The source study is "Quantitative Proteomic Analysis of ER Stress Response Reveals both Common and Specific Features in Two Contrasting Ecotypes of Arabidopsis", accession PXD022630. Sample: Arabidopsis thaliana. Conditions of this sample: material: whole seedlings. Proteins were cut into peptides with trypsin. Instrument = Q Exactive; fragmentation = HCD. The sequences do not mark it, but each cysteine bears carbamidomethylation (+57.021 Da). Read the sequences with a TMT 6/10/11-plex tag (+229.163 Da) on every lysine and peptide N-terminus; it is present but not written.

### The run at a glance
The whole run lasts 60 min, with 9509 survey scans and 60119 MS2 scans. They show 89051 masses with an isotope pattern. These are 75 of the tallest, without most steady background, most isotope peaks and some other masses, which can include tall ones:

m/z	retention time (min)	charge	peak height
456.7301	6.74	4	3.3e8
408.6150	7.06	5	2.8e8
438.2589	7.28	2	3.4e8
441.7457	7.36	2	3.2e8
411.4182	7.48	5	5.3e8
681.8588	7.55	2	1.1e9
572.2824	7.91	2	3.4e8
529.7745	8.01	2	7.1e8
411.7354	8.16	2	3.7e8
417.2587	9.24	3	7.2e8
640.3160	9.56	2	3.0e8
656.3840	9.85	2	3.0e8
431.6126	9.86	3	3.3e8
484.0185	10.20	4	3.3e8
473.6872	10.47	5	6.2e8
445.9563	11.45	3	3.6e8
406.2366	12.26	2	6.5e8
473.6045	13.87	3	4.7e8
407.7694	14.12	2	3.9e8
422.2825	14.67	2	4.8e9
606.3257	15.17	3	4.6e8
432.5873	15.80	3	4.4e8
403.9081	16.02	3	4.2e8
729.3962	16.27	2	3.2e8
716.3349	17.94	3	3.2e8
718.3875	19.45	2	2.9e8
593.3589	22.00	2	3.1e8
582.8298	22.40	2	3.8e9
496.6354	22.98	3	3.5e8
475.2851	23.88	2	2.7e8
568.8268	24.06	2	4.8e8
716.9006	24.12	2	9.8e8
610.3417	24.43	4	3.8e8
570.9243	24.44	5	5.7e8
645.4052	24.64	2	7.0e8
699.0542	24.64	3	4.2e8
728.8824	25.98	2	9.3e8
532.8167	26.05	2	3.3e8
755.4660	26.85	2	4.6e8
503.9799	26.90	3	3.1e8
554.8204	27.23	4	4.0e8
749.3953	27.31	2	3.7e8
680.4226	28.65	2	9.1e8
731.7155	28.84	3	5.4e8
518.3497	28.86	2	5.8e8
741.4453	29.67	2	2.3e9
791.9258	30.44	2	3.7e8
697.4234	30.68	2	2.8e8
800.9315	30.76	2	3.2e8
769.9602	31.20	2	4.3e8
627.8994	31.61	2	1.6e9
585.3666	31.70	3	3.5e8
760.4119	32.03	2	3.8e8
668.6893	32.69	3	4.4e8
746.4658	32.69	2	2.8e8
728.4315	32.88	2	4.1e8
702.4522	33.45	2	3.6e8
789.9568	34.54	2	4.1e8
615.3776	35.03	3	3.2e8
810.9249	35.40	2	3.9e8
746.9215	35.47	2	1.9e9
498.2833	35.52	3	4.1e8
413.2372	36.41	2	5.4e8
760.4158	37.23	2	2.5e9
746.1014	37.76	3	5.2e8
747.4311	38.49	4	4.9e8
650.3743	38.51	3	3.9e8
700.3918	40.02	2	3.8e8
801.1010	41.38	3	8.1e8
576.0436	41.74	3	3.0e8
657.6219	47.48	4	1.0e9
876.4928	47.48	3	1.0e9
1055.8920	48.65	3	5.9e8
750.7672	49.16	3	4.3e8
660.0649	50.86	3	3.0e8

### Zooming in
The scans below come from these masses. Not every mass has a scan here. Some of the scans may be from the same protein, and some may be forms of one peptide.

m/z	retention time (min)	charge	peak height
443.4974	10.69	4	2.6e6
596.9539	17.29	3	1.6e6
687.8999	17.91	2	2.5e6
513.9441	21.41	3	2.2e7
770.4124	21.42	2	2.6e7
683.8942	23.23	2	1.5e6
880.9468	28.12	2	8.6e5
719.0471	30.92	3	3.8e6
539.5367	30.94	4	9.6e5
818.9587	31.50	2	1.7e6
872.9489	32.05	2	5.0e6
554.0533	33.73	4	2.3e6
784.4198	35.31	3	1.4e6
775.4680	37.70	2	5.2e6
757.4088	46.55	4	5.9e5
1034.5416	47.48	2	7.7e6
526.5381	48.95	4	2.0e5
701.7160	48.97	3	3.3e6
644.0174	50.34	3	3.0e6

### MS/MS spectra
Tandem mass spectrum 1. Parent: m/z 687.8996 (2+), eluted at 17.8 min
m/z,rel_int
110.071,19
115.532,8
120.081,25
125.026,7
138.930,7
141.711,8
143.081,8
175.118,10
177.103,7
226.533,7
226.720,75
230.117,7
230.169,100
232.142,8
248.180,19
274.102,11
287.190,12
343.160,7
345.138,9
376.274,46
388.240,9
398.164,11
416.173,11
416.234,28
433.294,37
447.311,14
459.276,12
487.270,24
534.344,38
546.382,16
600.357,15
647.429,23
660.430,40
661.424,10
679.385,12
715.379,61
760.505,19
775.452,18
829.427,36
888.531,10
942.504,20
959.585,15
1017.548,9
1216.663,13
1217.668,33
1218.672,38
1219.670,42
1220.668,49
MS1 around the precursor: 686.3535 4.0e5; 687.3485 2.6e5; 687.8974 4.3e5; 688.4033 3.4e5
Ranked matches: {"GEALDNIGK": "very high"}
Protein: Polyribonucleotide nucleotidyltransferase 2, mitochondrial (PNP2, Q9S7G6)
Fragment matches: 230.169 is cleaved tag, 287.190 is b_1, 343.160 is int LDN, 376.274 is y_1, 416.234 is b_2, 433.294 is y_2, 459.276 is a_3, 487.270 is b_3, 546.382 is y_3, 600.357 is b_4, 660.430 is y_4, 661.424 is y_4 M+1, 679.385 is p-17^2+, 715.379 is b_5, 775.452 is y_5, 829.427 is b_6, 888.531 is y_6, 942.504 is b_7, 959.585 is y_7

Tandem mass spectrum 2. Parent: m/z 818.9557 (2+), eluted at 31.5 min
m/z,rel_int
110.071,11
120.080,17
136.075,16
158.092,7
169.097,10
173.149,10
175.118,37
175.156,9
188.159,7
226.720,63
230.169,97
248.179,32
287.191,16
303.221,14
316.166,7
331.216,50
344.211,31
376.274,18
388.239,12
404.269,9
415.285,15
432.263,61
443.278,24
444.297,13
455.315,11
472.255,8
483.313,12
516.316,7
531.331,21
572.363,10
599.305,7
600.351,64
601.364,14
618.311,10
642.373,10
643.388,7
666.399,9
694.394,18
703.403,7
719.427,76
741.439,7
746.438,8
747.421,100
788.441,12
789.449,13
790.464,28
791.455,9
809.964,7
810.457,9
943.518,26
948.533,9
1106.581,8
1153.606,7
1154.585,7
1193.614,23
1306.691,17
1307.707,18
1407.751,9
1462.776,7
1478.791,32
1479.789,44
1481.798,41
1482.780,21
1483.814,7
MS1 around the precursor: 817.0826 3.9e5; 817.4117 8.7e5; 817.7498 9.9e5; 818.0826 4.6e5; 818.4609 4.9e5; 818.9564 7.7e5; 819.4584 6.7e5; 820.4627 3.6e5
Ranked matches: {"TISYPTSLEALGR": "very high"}
Protein: Kinesin-like protein KIN-14N (KIN14N, P46875) (or a close relative)
Fragment matches: 136.075 is imm(Y), 158.092 is y_1-17, 175.118 is y_1, 230.169 is cleaved tag, 303.221 is a_1, 331.216 is b_1, 444.297 is b_2, 472.255 is y_9^2+, 531.331 is b_3, 599.305 is int PTSLEA, 666.399 is a_4, 694.394 is b_4, 791.455 is b_5, 809.964 is p-18^2+, 810.457 is p-18^2+ M+1, 943.518 is y_9, 1106.581 is y_10, 1193.614 is y_11, 1306.691 is y_12, 1307.707 is y_12 M+1, 1462.776 is b_12

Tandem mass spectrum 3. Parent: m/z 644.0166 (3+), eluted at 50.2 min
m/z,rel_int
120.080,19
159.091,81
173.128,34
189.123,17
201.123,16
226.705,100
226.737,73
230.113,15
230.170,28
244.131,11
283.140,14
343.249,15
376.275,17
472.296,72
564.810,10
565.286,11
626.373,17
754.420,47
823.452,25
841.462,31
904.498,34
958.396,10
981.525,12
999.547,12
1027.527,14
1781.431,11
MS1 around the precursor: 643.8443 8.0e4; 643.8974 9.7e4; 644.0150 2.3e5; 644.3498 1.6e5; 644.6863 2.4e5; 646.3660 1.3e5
Ranked matches: {"LEPGQSWTATQLLSIG": "high"}
Protein: glucose-6-phosphate 1-epimerase (AXX17_At5g66480, A0A178UFI0)
Fragment matches: 159.091 is imm(W), 173.128 is int LS-28, 189.123 is y_2, 201.123 is int LS, 230.113 is int TQ, 230.170 is cleaved tag, 283.140 is int PGQ, 343.249 is b_1, 472.296 is b_2, 626.373 is b_4, 754.420 is b_5, 823.452 is b_6-18, 841.462 is b_6, 999.547 is a_7, 1027.527 is b_7

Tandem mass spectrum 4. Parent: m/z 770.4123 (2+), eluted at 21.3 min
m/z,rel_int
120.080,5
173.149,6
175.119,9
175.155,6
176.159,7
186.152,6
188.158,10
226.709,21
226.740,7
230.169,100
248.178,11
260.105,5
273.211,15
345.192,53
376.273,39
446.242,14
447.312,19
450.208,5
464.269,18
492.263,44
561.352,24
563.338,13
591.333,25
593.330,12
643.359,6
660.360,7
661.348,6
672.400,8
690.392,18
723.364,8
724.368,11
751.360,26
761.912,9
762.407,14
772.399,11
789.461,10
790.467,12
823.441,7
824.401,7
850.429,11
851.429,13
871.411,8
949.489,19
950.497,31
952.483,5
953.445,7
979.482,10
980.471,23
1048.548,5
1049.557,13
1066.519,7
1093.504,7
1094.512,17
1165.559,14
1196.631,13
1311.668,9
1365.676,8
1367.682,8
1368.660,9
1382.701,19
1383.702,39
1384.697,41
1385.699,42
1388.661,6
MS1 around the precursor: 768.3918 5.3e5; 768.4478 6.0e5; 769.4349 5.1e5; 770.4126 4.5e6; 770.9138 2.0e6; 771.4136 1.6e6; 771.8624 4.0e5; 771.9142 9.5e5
Ranked matches: {"DFVCVENAK": "very high"}
Protein: glucose-6-phosphate 1-epimerase (AXX17_At5g66480, A0A178UFI0)
Fragment matches: 120.080 is imm(F), 230.169 is cleaved tag, 345.192 is b_1, 376.273 is y_1, 447.312 is y_2, 464.269 is a_2, 492.263 is b_2, 561.352 is y_3, 563.338 is a_3, 591.333 is b_3, 690.392 is y_4, 723.364 is a_4, 751.360 is b_4, 789.461 is y_5, 850.429 is b_5, 949.489 is y_6, 979.482 is b_6, 1048.548 is y_7, 1093.504 is b_7

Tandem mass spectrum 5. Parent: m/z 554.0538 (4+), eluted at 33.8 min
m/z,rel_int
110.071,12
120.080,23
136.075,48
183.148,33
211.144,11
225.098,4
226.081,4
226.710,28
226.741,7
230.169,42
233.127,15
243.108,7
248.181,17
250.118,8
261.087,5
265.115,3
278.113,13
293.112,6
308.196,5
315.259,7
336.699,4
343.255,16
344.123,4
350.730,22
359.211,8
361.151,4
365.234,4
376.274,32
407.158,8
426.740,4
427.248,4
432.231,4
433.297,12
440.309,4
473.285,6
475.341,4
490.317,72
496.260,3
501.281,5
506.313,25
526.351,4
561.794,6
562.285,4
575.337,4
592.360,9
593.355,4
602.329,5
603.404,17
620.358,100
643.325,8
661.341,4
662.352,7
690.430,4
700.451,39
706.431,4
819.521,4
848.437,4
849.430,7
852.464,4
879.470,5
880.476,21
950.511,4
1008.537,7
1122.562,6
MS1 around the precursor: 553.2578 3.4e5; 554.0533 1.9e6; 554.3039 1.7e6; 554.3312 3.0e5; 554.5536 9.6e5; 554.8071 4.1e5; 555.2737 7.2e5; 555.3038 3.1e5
Ranked matches: {"LYNPYQNYEVPINK": "very high"}
Protein: Mitochondrial import inner membrane translocase subunit TIM23-2 (TIM23-2, Q38820)
Fragment matches: 136.075 is imm(Y), 183.148 is int PI-28, 211.144 is int PI, 230.169 is cleaved tag, 243.108 is int QN, 250.118 is int YN-28, 265.115 is int YE-28, 278.113 is int YN, 293.112 is int YE, 315.259 is a_1, 343.255 is b_1, 350.730 is y_4^2+, 376.274 is y_1, 407.158 is int NYE, 473.285 is y_2-17, 490.317 is y_2, 506.313 is b_2, 592.360 is a_3, 593.355 is a_3 M+1, 603.404 is y_3, 620.358 is b_3, 700.451 is y_4, 880.476 is b_5, 1008.537 is b_6, 1122.562 is b_7

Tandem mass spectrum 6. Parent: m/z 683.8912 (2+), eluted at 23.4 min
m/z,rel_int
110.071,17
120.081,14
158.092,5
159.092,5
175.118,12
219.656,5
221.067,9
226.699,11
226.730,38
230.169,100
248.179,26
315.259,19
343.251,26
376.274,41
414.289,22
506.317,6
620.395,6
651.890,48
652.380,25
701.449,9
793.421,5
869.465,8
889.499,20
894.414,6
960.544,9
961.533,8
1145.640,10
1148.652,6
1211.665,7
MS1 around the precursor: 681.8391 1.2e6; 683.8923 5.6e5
Ranked matches: no peptide assigned

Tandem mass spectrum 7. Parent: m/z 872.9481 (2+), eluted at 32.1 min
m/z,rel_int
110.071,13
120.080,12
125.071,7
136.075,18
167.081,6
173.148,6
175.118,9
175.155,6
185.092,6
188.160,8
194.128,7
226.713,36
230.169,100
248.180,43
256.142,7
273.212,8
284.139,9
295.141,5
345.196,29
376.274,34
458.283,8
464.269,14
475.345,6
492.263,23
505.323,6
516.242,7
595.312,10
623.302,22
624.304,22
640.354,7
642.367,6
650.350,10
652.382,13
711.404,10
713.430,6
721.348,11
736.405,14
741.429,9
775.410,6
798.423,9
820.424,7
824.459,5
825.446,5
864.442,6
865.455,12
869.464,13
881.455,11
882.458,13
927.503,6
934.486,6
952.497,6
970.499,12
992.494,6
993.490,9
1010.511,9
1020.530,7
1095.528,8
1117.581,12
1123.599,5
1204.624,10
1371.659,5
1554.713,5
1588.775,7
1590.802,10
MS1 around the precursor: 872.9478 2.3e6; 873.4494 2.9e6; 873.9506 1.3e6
Ranked matches: {"DFMIQGGDFEK": "very high"}
Protein: Photosynthetic NDH subunit of lumenal location 5, chloroplastic (PNSL5, Q9ASS6)
Fragment matches: 120.080 is imm(F), 230.169 is cleaved tag, 345.196 is b_1, 376.274 is y_1, 464.269 is a_2, 492.263 is b_2, 505.323 is y_2, 595.312 is a_3, 623.302 is b_3, 652.382 is y_3, 864.442 is b_5, 881.455 is y_6, 882.458 is y_6 M+1, 992.494 is y_7-17

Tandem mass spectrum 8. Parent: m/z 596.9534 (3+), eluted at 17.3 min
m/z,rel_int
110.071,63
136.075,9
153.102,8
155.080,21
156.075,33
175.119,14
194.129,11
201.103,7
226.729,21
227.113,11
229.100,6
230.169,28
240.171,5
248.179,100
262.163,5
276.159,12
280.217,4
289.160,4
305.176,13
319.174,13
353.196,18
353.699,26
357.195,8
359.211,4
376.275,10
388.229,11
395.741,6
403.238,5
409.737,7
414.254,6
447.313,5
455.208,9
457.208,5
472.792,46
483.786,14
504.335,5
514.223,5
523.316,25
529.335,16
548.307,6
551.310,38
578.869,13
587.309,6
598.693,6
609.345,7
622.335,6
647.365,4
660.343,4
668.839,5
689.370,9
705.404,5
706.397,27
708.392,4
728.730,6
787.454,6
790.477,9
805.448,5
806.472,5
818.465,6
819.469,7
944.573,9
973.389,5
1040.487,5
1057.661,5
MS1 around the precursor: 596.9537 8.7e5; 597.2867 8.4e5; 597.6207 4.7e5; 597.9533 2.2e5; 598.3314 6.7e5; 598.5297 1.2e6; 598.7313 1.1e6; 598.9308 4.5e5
Ranked matches: unknown

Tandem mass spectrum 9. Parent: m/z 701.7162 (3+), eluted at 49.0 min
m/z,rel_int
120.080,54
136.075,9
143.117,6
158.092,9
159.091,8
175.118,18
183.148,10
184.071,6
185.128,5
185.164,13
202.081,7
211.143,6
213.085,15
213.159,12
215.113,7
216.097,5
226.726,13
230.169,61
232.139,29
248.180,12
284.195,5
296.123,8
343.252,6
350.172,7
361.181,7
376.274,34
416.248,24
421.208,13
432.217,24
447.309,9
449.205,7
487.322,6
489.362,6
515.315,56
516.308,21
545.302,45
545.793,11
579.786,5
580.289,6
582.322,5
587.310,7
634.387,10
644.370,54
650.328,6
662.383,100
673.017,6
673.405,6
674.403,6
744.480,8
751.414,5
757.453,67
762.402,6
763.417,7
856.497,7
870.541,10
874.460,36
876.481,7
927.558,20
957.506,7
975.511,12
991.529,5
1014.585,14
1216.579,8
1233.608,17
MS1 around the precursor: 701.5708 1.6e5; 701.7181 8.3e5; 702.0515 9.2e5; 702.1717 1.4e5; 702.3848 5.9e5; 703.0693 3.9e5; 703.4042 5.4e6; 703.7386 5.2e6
Ranked matches: {"WVFPDTNSGIIVLAEGR": "very high"}
Protein: Adenosylhomocysteinase 2 (SAHH2, Q9LK36)
Fragment matches: 120.080 is imm(F), 158.092 is y_1-17, 159.091 is imm(W), 175.118 is y_1, 184.071 is int NS-18, 185.128 is int LA, 185.164 is int IV-28, 202.081 is int NS, 213.085 is int PD, 213.159 is int IV, 215.113 is y_2-17, 216.097 is int TN, 230.169 is cleaved tag, 232.139 is y_2, 284.195 is int GII, 361.181 is y_3, 416.248 is b_1, 432.217 is y_4, 487.322 is a_2, 515.315 is b_2, 545.302 is y_5, 634.387 is a_3, 644.370 is y_6, 662.383 is b_3, 757.453 is y_7, 870.541 is y_8, 874.460 is b_5, 927.558 is y_9, 957.506 is b_6-18, 975.511 is b_6, 1014.585 is y_10, 1216.579 is b_9-17, 1233.608 is b_9

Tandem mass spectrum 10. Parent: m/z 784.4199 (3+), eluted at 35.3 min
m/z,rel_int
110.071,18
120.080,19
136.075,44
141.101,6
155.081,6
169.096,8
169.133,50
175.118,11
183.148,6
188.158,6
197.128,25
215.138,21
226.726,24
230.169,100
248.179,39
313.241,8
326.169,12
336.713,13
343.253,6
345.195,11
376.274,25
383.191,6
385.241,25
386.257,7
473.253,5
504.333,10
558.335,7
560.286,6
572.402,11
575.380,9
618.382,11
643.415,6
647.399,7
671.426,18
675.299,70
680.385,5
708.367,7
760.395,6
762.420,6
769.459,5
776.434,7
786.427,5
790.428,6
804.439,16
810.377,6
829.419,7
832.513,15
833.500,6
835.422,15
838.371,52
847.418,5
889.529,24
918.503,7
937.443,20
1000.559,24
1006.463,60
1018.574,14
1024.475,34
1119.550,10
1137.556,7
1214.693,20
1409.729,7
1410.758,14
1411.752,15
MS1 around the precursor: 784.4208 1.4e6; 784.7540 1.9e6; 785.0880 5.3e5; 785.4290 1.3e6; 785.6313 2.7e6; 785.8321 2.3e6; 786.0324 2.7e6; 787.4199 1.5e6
Ranked matches: {"DQSDYVSIPVEGPYKPV": "very high"}
Protein: Adenosylhomocysteinase 2 (SAHH2, Q9LK36)
Fragment matches: 136.075 is imm(Y), 155.081 is int GP, 197.128 is y_2-18, 215.138 is y_2, 230.169 is cleaved tag, 326.169 is int PVE, 345.195 is b_1, 383.191 is int PVEG, 473.253 is b_2, 560.286 is b_3, 618.382 is int PYK, 810.377 is a_5, 832.513 is y_5, 838.371 is b_5, 889.529 is y_6, 937.443 is b_6, 1000.559 is y_7-18, 1006.463 is b_7-18, 1018.574 is y_7, 1024.475 is b_7, 1119.550 is b_8-18, 1137.556 is b_8, 1214.693 is y_9

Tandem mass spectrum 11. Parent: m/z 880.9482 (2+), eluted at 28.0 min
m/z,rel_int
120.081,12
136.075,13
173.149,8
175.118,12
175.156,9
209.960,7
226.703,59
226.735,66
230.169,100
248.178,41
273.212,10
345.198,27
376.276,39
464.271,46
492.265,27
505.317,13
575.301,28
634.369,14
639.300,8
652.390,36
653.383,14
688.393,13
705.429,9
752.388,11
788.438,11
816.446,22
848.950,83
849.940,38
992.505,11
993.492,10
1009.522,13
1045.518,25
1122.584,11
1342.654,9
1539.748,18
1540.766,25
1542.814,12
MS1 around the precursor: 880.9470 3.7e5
Against scan 7, the neutral mass is about 16.00 Da heavier. The peaks in common include that scan's b_1, b_2, y_1, y_2 and y_3. Shifted by that mass: that scan's b_3 to 639.300.
Ranked matches: {"DFM[Oxidation]IQGGDFEK": "very high"}
Protein: Photosynthetic NDH subunit of lumenal location 5, chloroplastic (PNSL5, Q9ASS6)
Fragment matches: 120.081 is imm(F), 230.169 is cleaved tag, 345.198 is b_1, 376.276 is y_1, 464.271 is a_2, 492.265 is b_2, 505.317 is y_2, 575.301 is b_3-64, 634.369 is y_3-18, 639.300 is b_3, 652.390 is y_3, 653.383 is y_3 M+1, 688.393 is b_4-64, 752.388 is b_4, 816.446 is b_5-64, 848.950 is p-64^2+, 992.505 is y_7-17, 993.492 is y_7-17 M+1, 1009.522 is y_7, 1045.518 is b_8-64, 1122.584 is y_8

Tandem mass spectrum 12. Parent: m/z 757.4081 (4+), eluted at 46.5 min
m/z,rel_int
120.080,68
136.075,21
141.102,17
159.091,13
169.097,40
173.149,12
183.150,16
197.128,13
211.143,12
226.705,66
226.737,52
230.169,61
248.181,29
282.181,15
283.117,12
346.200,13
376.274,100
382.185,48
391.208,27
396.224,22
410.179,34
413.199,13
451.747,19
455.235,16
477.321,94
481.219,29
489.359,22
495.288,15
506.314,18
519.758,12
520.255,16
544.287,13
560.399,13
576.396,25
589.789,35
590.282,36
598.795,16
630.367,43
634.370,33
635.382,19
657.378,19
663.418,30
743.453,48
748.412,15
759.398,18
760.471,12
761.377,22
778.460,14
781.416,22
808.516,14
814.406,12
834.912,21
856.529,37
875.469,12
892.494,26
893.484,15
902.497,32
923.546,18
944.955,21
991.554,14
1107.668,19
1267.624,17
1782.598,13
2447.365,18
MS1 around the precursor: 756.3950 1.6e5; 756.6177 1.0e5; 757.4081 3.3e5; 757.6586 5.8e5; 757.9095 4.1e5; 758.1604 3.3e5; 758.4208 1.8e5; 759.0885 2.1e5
Ranked matches: {"LYQM[Oxidation]QETGALLFPAINVNDSVTK": "very high"}
Protein: Adenosylhomocysteinase 2 (SAHH2, Q9LK36)
Fragment matches: 120.080 is imm(F), 136.075 is imm(Y), 230.169 is cleaved tag, 282.181 is int PAI, 376.274 is y_1, 396.224 is int PAIN, 477.321 is y_2, 495.288 is int PAINV, 506.314 is b_2, 544.287 is y_8-18^2+, 576.396 is y_3, 634.370 is b_3, 635.382 is b_3 M+1, 663.418 is y_4, 778.460 is y_5, 781.416 is b_4, 875.469 is y_6-17, 892.494 is y_6, 893.484 is y_6 M+1, 991.554 is y_7, 1267.624 is b_9

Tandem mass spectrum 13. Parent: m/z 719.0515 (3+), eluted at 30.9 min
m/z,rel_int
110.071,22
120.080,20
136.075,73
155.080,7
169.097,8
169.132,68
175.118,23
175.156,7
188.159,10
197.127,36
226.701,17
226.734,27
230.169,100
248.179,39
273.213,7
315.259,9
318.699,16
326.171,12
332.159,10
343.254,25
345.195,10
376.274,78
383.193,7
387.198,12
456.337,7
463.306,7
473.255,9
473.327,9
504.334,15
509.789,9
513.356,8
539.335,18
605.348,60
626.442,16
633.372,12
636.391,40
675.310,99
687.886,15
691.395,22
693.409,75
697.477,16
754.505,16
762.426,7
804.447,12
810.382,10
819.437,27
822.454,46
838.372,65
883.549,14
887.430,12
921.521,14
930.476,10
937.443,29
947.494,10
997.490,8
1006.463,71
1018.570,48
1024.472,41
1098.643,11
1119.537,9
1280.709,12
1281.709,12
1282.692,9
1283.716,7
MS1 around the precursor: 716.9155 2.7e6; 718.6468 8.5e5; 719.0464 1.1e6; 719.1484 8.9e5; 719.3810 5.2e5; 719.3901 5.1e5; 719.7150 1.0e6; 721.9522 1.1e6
Relative to scan 10, the neutral mass is about 196.11 Da lighter. Recurring here: that scan's b_1, b_2, b_5, b_6 and b_7. Shifted by that mass: that scan's y_6 to 693.409 (y_4 here), y_7 to 822.454 (y_5 here), y_9 to 1018.570 (y_7 here).
Ranked matches: {"DQSDYVSIPVEGPYK": "high"}
Protein: Adenosylhomocysteinase 2 (SAHH2, Q9LK36)
Fragment matches: 136.075 is imm(Y), 155.080 is int GP, 169.132 is int PV-28, 197.127 is int PV, 230.169 is cleaved tag, 318.699 is y_3^2+, 326.171 is int PVE, 345.195 is b_1, 376.274 is y_1, 383.193 is int PVEG, 473.255 is b_2, 509.789 is y_7^2+, 539.335 is y_2, 636.391 is y_3, 675.310 is b_4, 693.409 is y_4, 804.447 is y_5-18, 810.382 is a_5, 822.454 is y_5, 838.372 is b_5, 921.521 is y_6, 937.443 is b_6, 1006.463 is b_7-18, 1018.570 is y_7, 1024.472 is b_7, 1119.537 is b_8-18

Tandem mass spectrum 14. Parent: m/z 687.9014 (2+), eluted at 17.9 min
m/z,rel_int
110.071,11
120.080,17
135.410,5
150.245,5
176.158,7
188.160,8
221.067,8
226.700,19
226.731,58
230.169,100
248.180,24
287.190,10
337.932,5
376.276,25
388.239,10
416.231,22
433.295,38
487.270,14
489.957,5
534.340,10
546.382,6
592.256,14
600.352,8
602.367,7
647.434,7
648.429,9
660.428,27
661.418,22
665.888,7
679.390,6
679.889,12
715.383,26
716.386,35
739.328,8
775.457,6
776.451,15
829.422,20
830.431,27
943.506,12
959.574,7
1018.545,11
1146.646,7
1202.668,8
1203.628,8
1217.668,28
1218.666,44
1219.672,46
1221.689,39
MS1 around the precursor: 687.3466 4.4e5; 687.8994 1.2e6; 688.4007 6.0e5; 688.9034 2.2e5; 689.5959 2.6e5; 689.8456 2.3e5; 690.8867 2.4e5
The same precursor as scan 1 and at about the same time. Recurring here: scan 1's b_5, b_6, y_1, y_2, y_3, y_4, y_5 and y_7.
Ranked matches: {"GEALDNIGK": "very high"}
Protein: Polyribonucleotide nucleotidyltransferase 2, mitochondrial (PNP2, Q9S7G6)
Fragment matches: 230.169 is cleaved tag, 287.190 is b_1, 376.276 is y_1, 388.239 is y_5^2+, 416.231 is b_2, 433.295 is y_2, 487.270 is b_3, 546.382 is y_3, 600.352 is b_4, 660.428 is y_4, 679.390 is p-17^2+, 715.383 is b_5, 775.457 is y_5, 829.422 is b_6, 959.574 is y_7

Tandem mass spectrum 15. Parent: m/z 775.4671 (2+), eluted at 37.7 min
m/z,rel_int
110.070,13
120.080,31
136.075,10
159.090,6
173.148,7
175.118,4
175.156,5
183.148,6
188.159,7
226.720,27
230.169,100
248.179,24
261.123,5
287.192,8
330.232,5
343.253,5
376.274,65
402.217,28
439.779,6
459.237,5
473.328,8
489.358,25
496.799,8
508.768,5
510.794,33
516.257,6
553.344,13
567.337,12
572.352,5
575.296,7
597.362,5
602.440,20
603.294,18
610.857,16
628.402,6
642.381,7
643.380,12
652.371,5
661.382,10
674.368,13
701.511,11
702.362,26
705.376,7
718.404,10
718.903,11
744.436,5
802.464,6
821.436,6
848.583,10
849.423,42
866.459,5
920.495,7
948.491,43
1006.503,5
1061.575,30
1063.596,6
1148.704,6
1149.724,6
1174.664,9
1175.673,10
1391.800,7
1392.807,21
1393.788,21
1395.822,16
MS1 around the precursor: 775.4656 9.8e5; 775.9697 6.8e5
Ranked matches: {"GDGGSVFVLIK": "very high"}
Protein: Probable plastid-lipid-associated protein 2, chloroplastic (PAP2, O49629)
Fragment matches: 120.080 is imm(F), 230.169 is cleaved tag, 287.192 is b_1, 376.274 is y_1, 402.217 is b_2, 459.237 is b_3, 489.358 is y_2, 516.257 is b_4, 575.296 is a_5, 602.440 is y_3, 603.294 is b_5, 674.368 is a_6, 701.511 is y_4, 702.362 is b_6, 821.436 is a_7, 848.583 is y_5, 849.423 is b_7, 920.495 is a_8, 948.491 is b_8, 1061.575 is b_9, 1148.704 is y_9, 1149.724 is y_9 M+1, 1174.664 is b_10, 1175.673 is b_10 M+1

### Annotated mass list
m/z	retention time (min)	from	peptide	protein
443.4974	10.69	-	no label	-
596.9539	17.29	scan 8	no label	-
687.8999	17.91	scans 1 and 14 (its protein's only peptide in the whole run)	GEALDNIGK	PNP2 (rests on one peptide)
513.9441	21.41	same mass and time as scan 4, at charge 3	DFVCVENAK	glucose-6-phosphate 1-epimerase (A0A178UFI0)
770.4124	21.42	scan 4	DFVCVENAK	glucose-6-phosphate 1-epimerase (A0A178UFI0)
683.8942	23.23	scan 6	no label	-
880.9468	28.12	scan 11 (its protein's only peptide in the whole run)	DFM[Oxidation]IQGGDFEK	PNSL5 (rests on one peptide)
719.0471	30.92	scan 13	DQSDYVSIPVEGPYK	SAHH2
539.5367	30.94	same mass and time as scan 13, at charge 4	DQSDYVSIPVEGPYK	SAHH2
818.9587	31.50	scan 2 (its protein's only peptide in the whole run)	TISYPTSLEALGR	KIN14N (or a close relative) (rests on one peptide)
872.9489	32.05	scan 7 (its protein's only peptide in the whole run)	DFMIQGGDFEK	PNSL5 (rests on one peptide)
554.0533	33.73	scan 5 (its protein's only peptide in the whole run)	LYNPYQNYEVPINK	TIM23-2 (rests on one peptide)
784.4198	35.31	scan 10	DQSDYVSIPVEGPYKPV	SAHH2
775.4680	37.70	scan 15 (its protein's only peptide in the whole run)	GDGGSVFVLIK	PAP2 (rests on one peptide)
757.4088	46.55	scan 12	LYQM[Oxidation]QETGALLFPAINVNDSVTK	SAHH2
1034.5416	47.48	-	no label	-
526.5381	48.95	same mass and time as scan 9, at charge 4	WVFPDTNSGIIVLAEGR	SAHH2
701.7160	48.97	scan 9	WVFPDTNSGIIVLAEGR	SAHH2
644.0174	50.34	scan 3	LEPGQSWTATQLLSIG	glucose-6-phosphate 1-epimerase (A0A178UFI0)

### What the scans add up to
- Scans 3 and 4: 2 peptides of glucose-6-phosphate 1-epimerase (AXX17_At5g66480, A0A178UFI0). These scans cover residues 278-286 and 292-307 of its 307 residues.
- Scans 9, 10, 12 and 13: 4 peptides of Adenosylhomocysteinase 2 (SAHH2, Q9LK36). These scans cover residues 213-235, 378-394 and 465-481 of its 485 residues.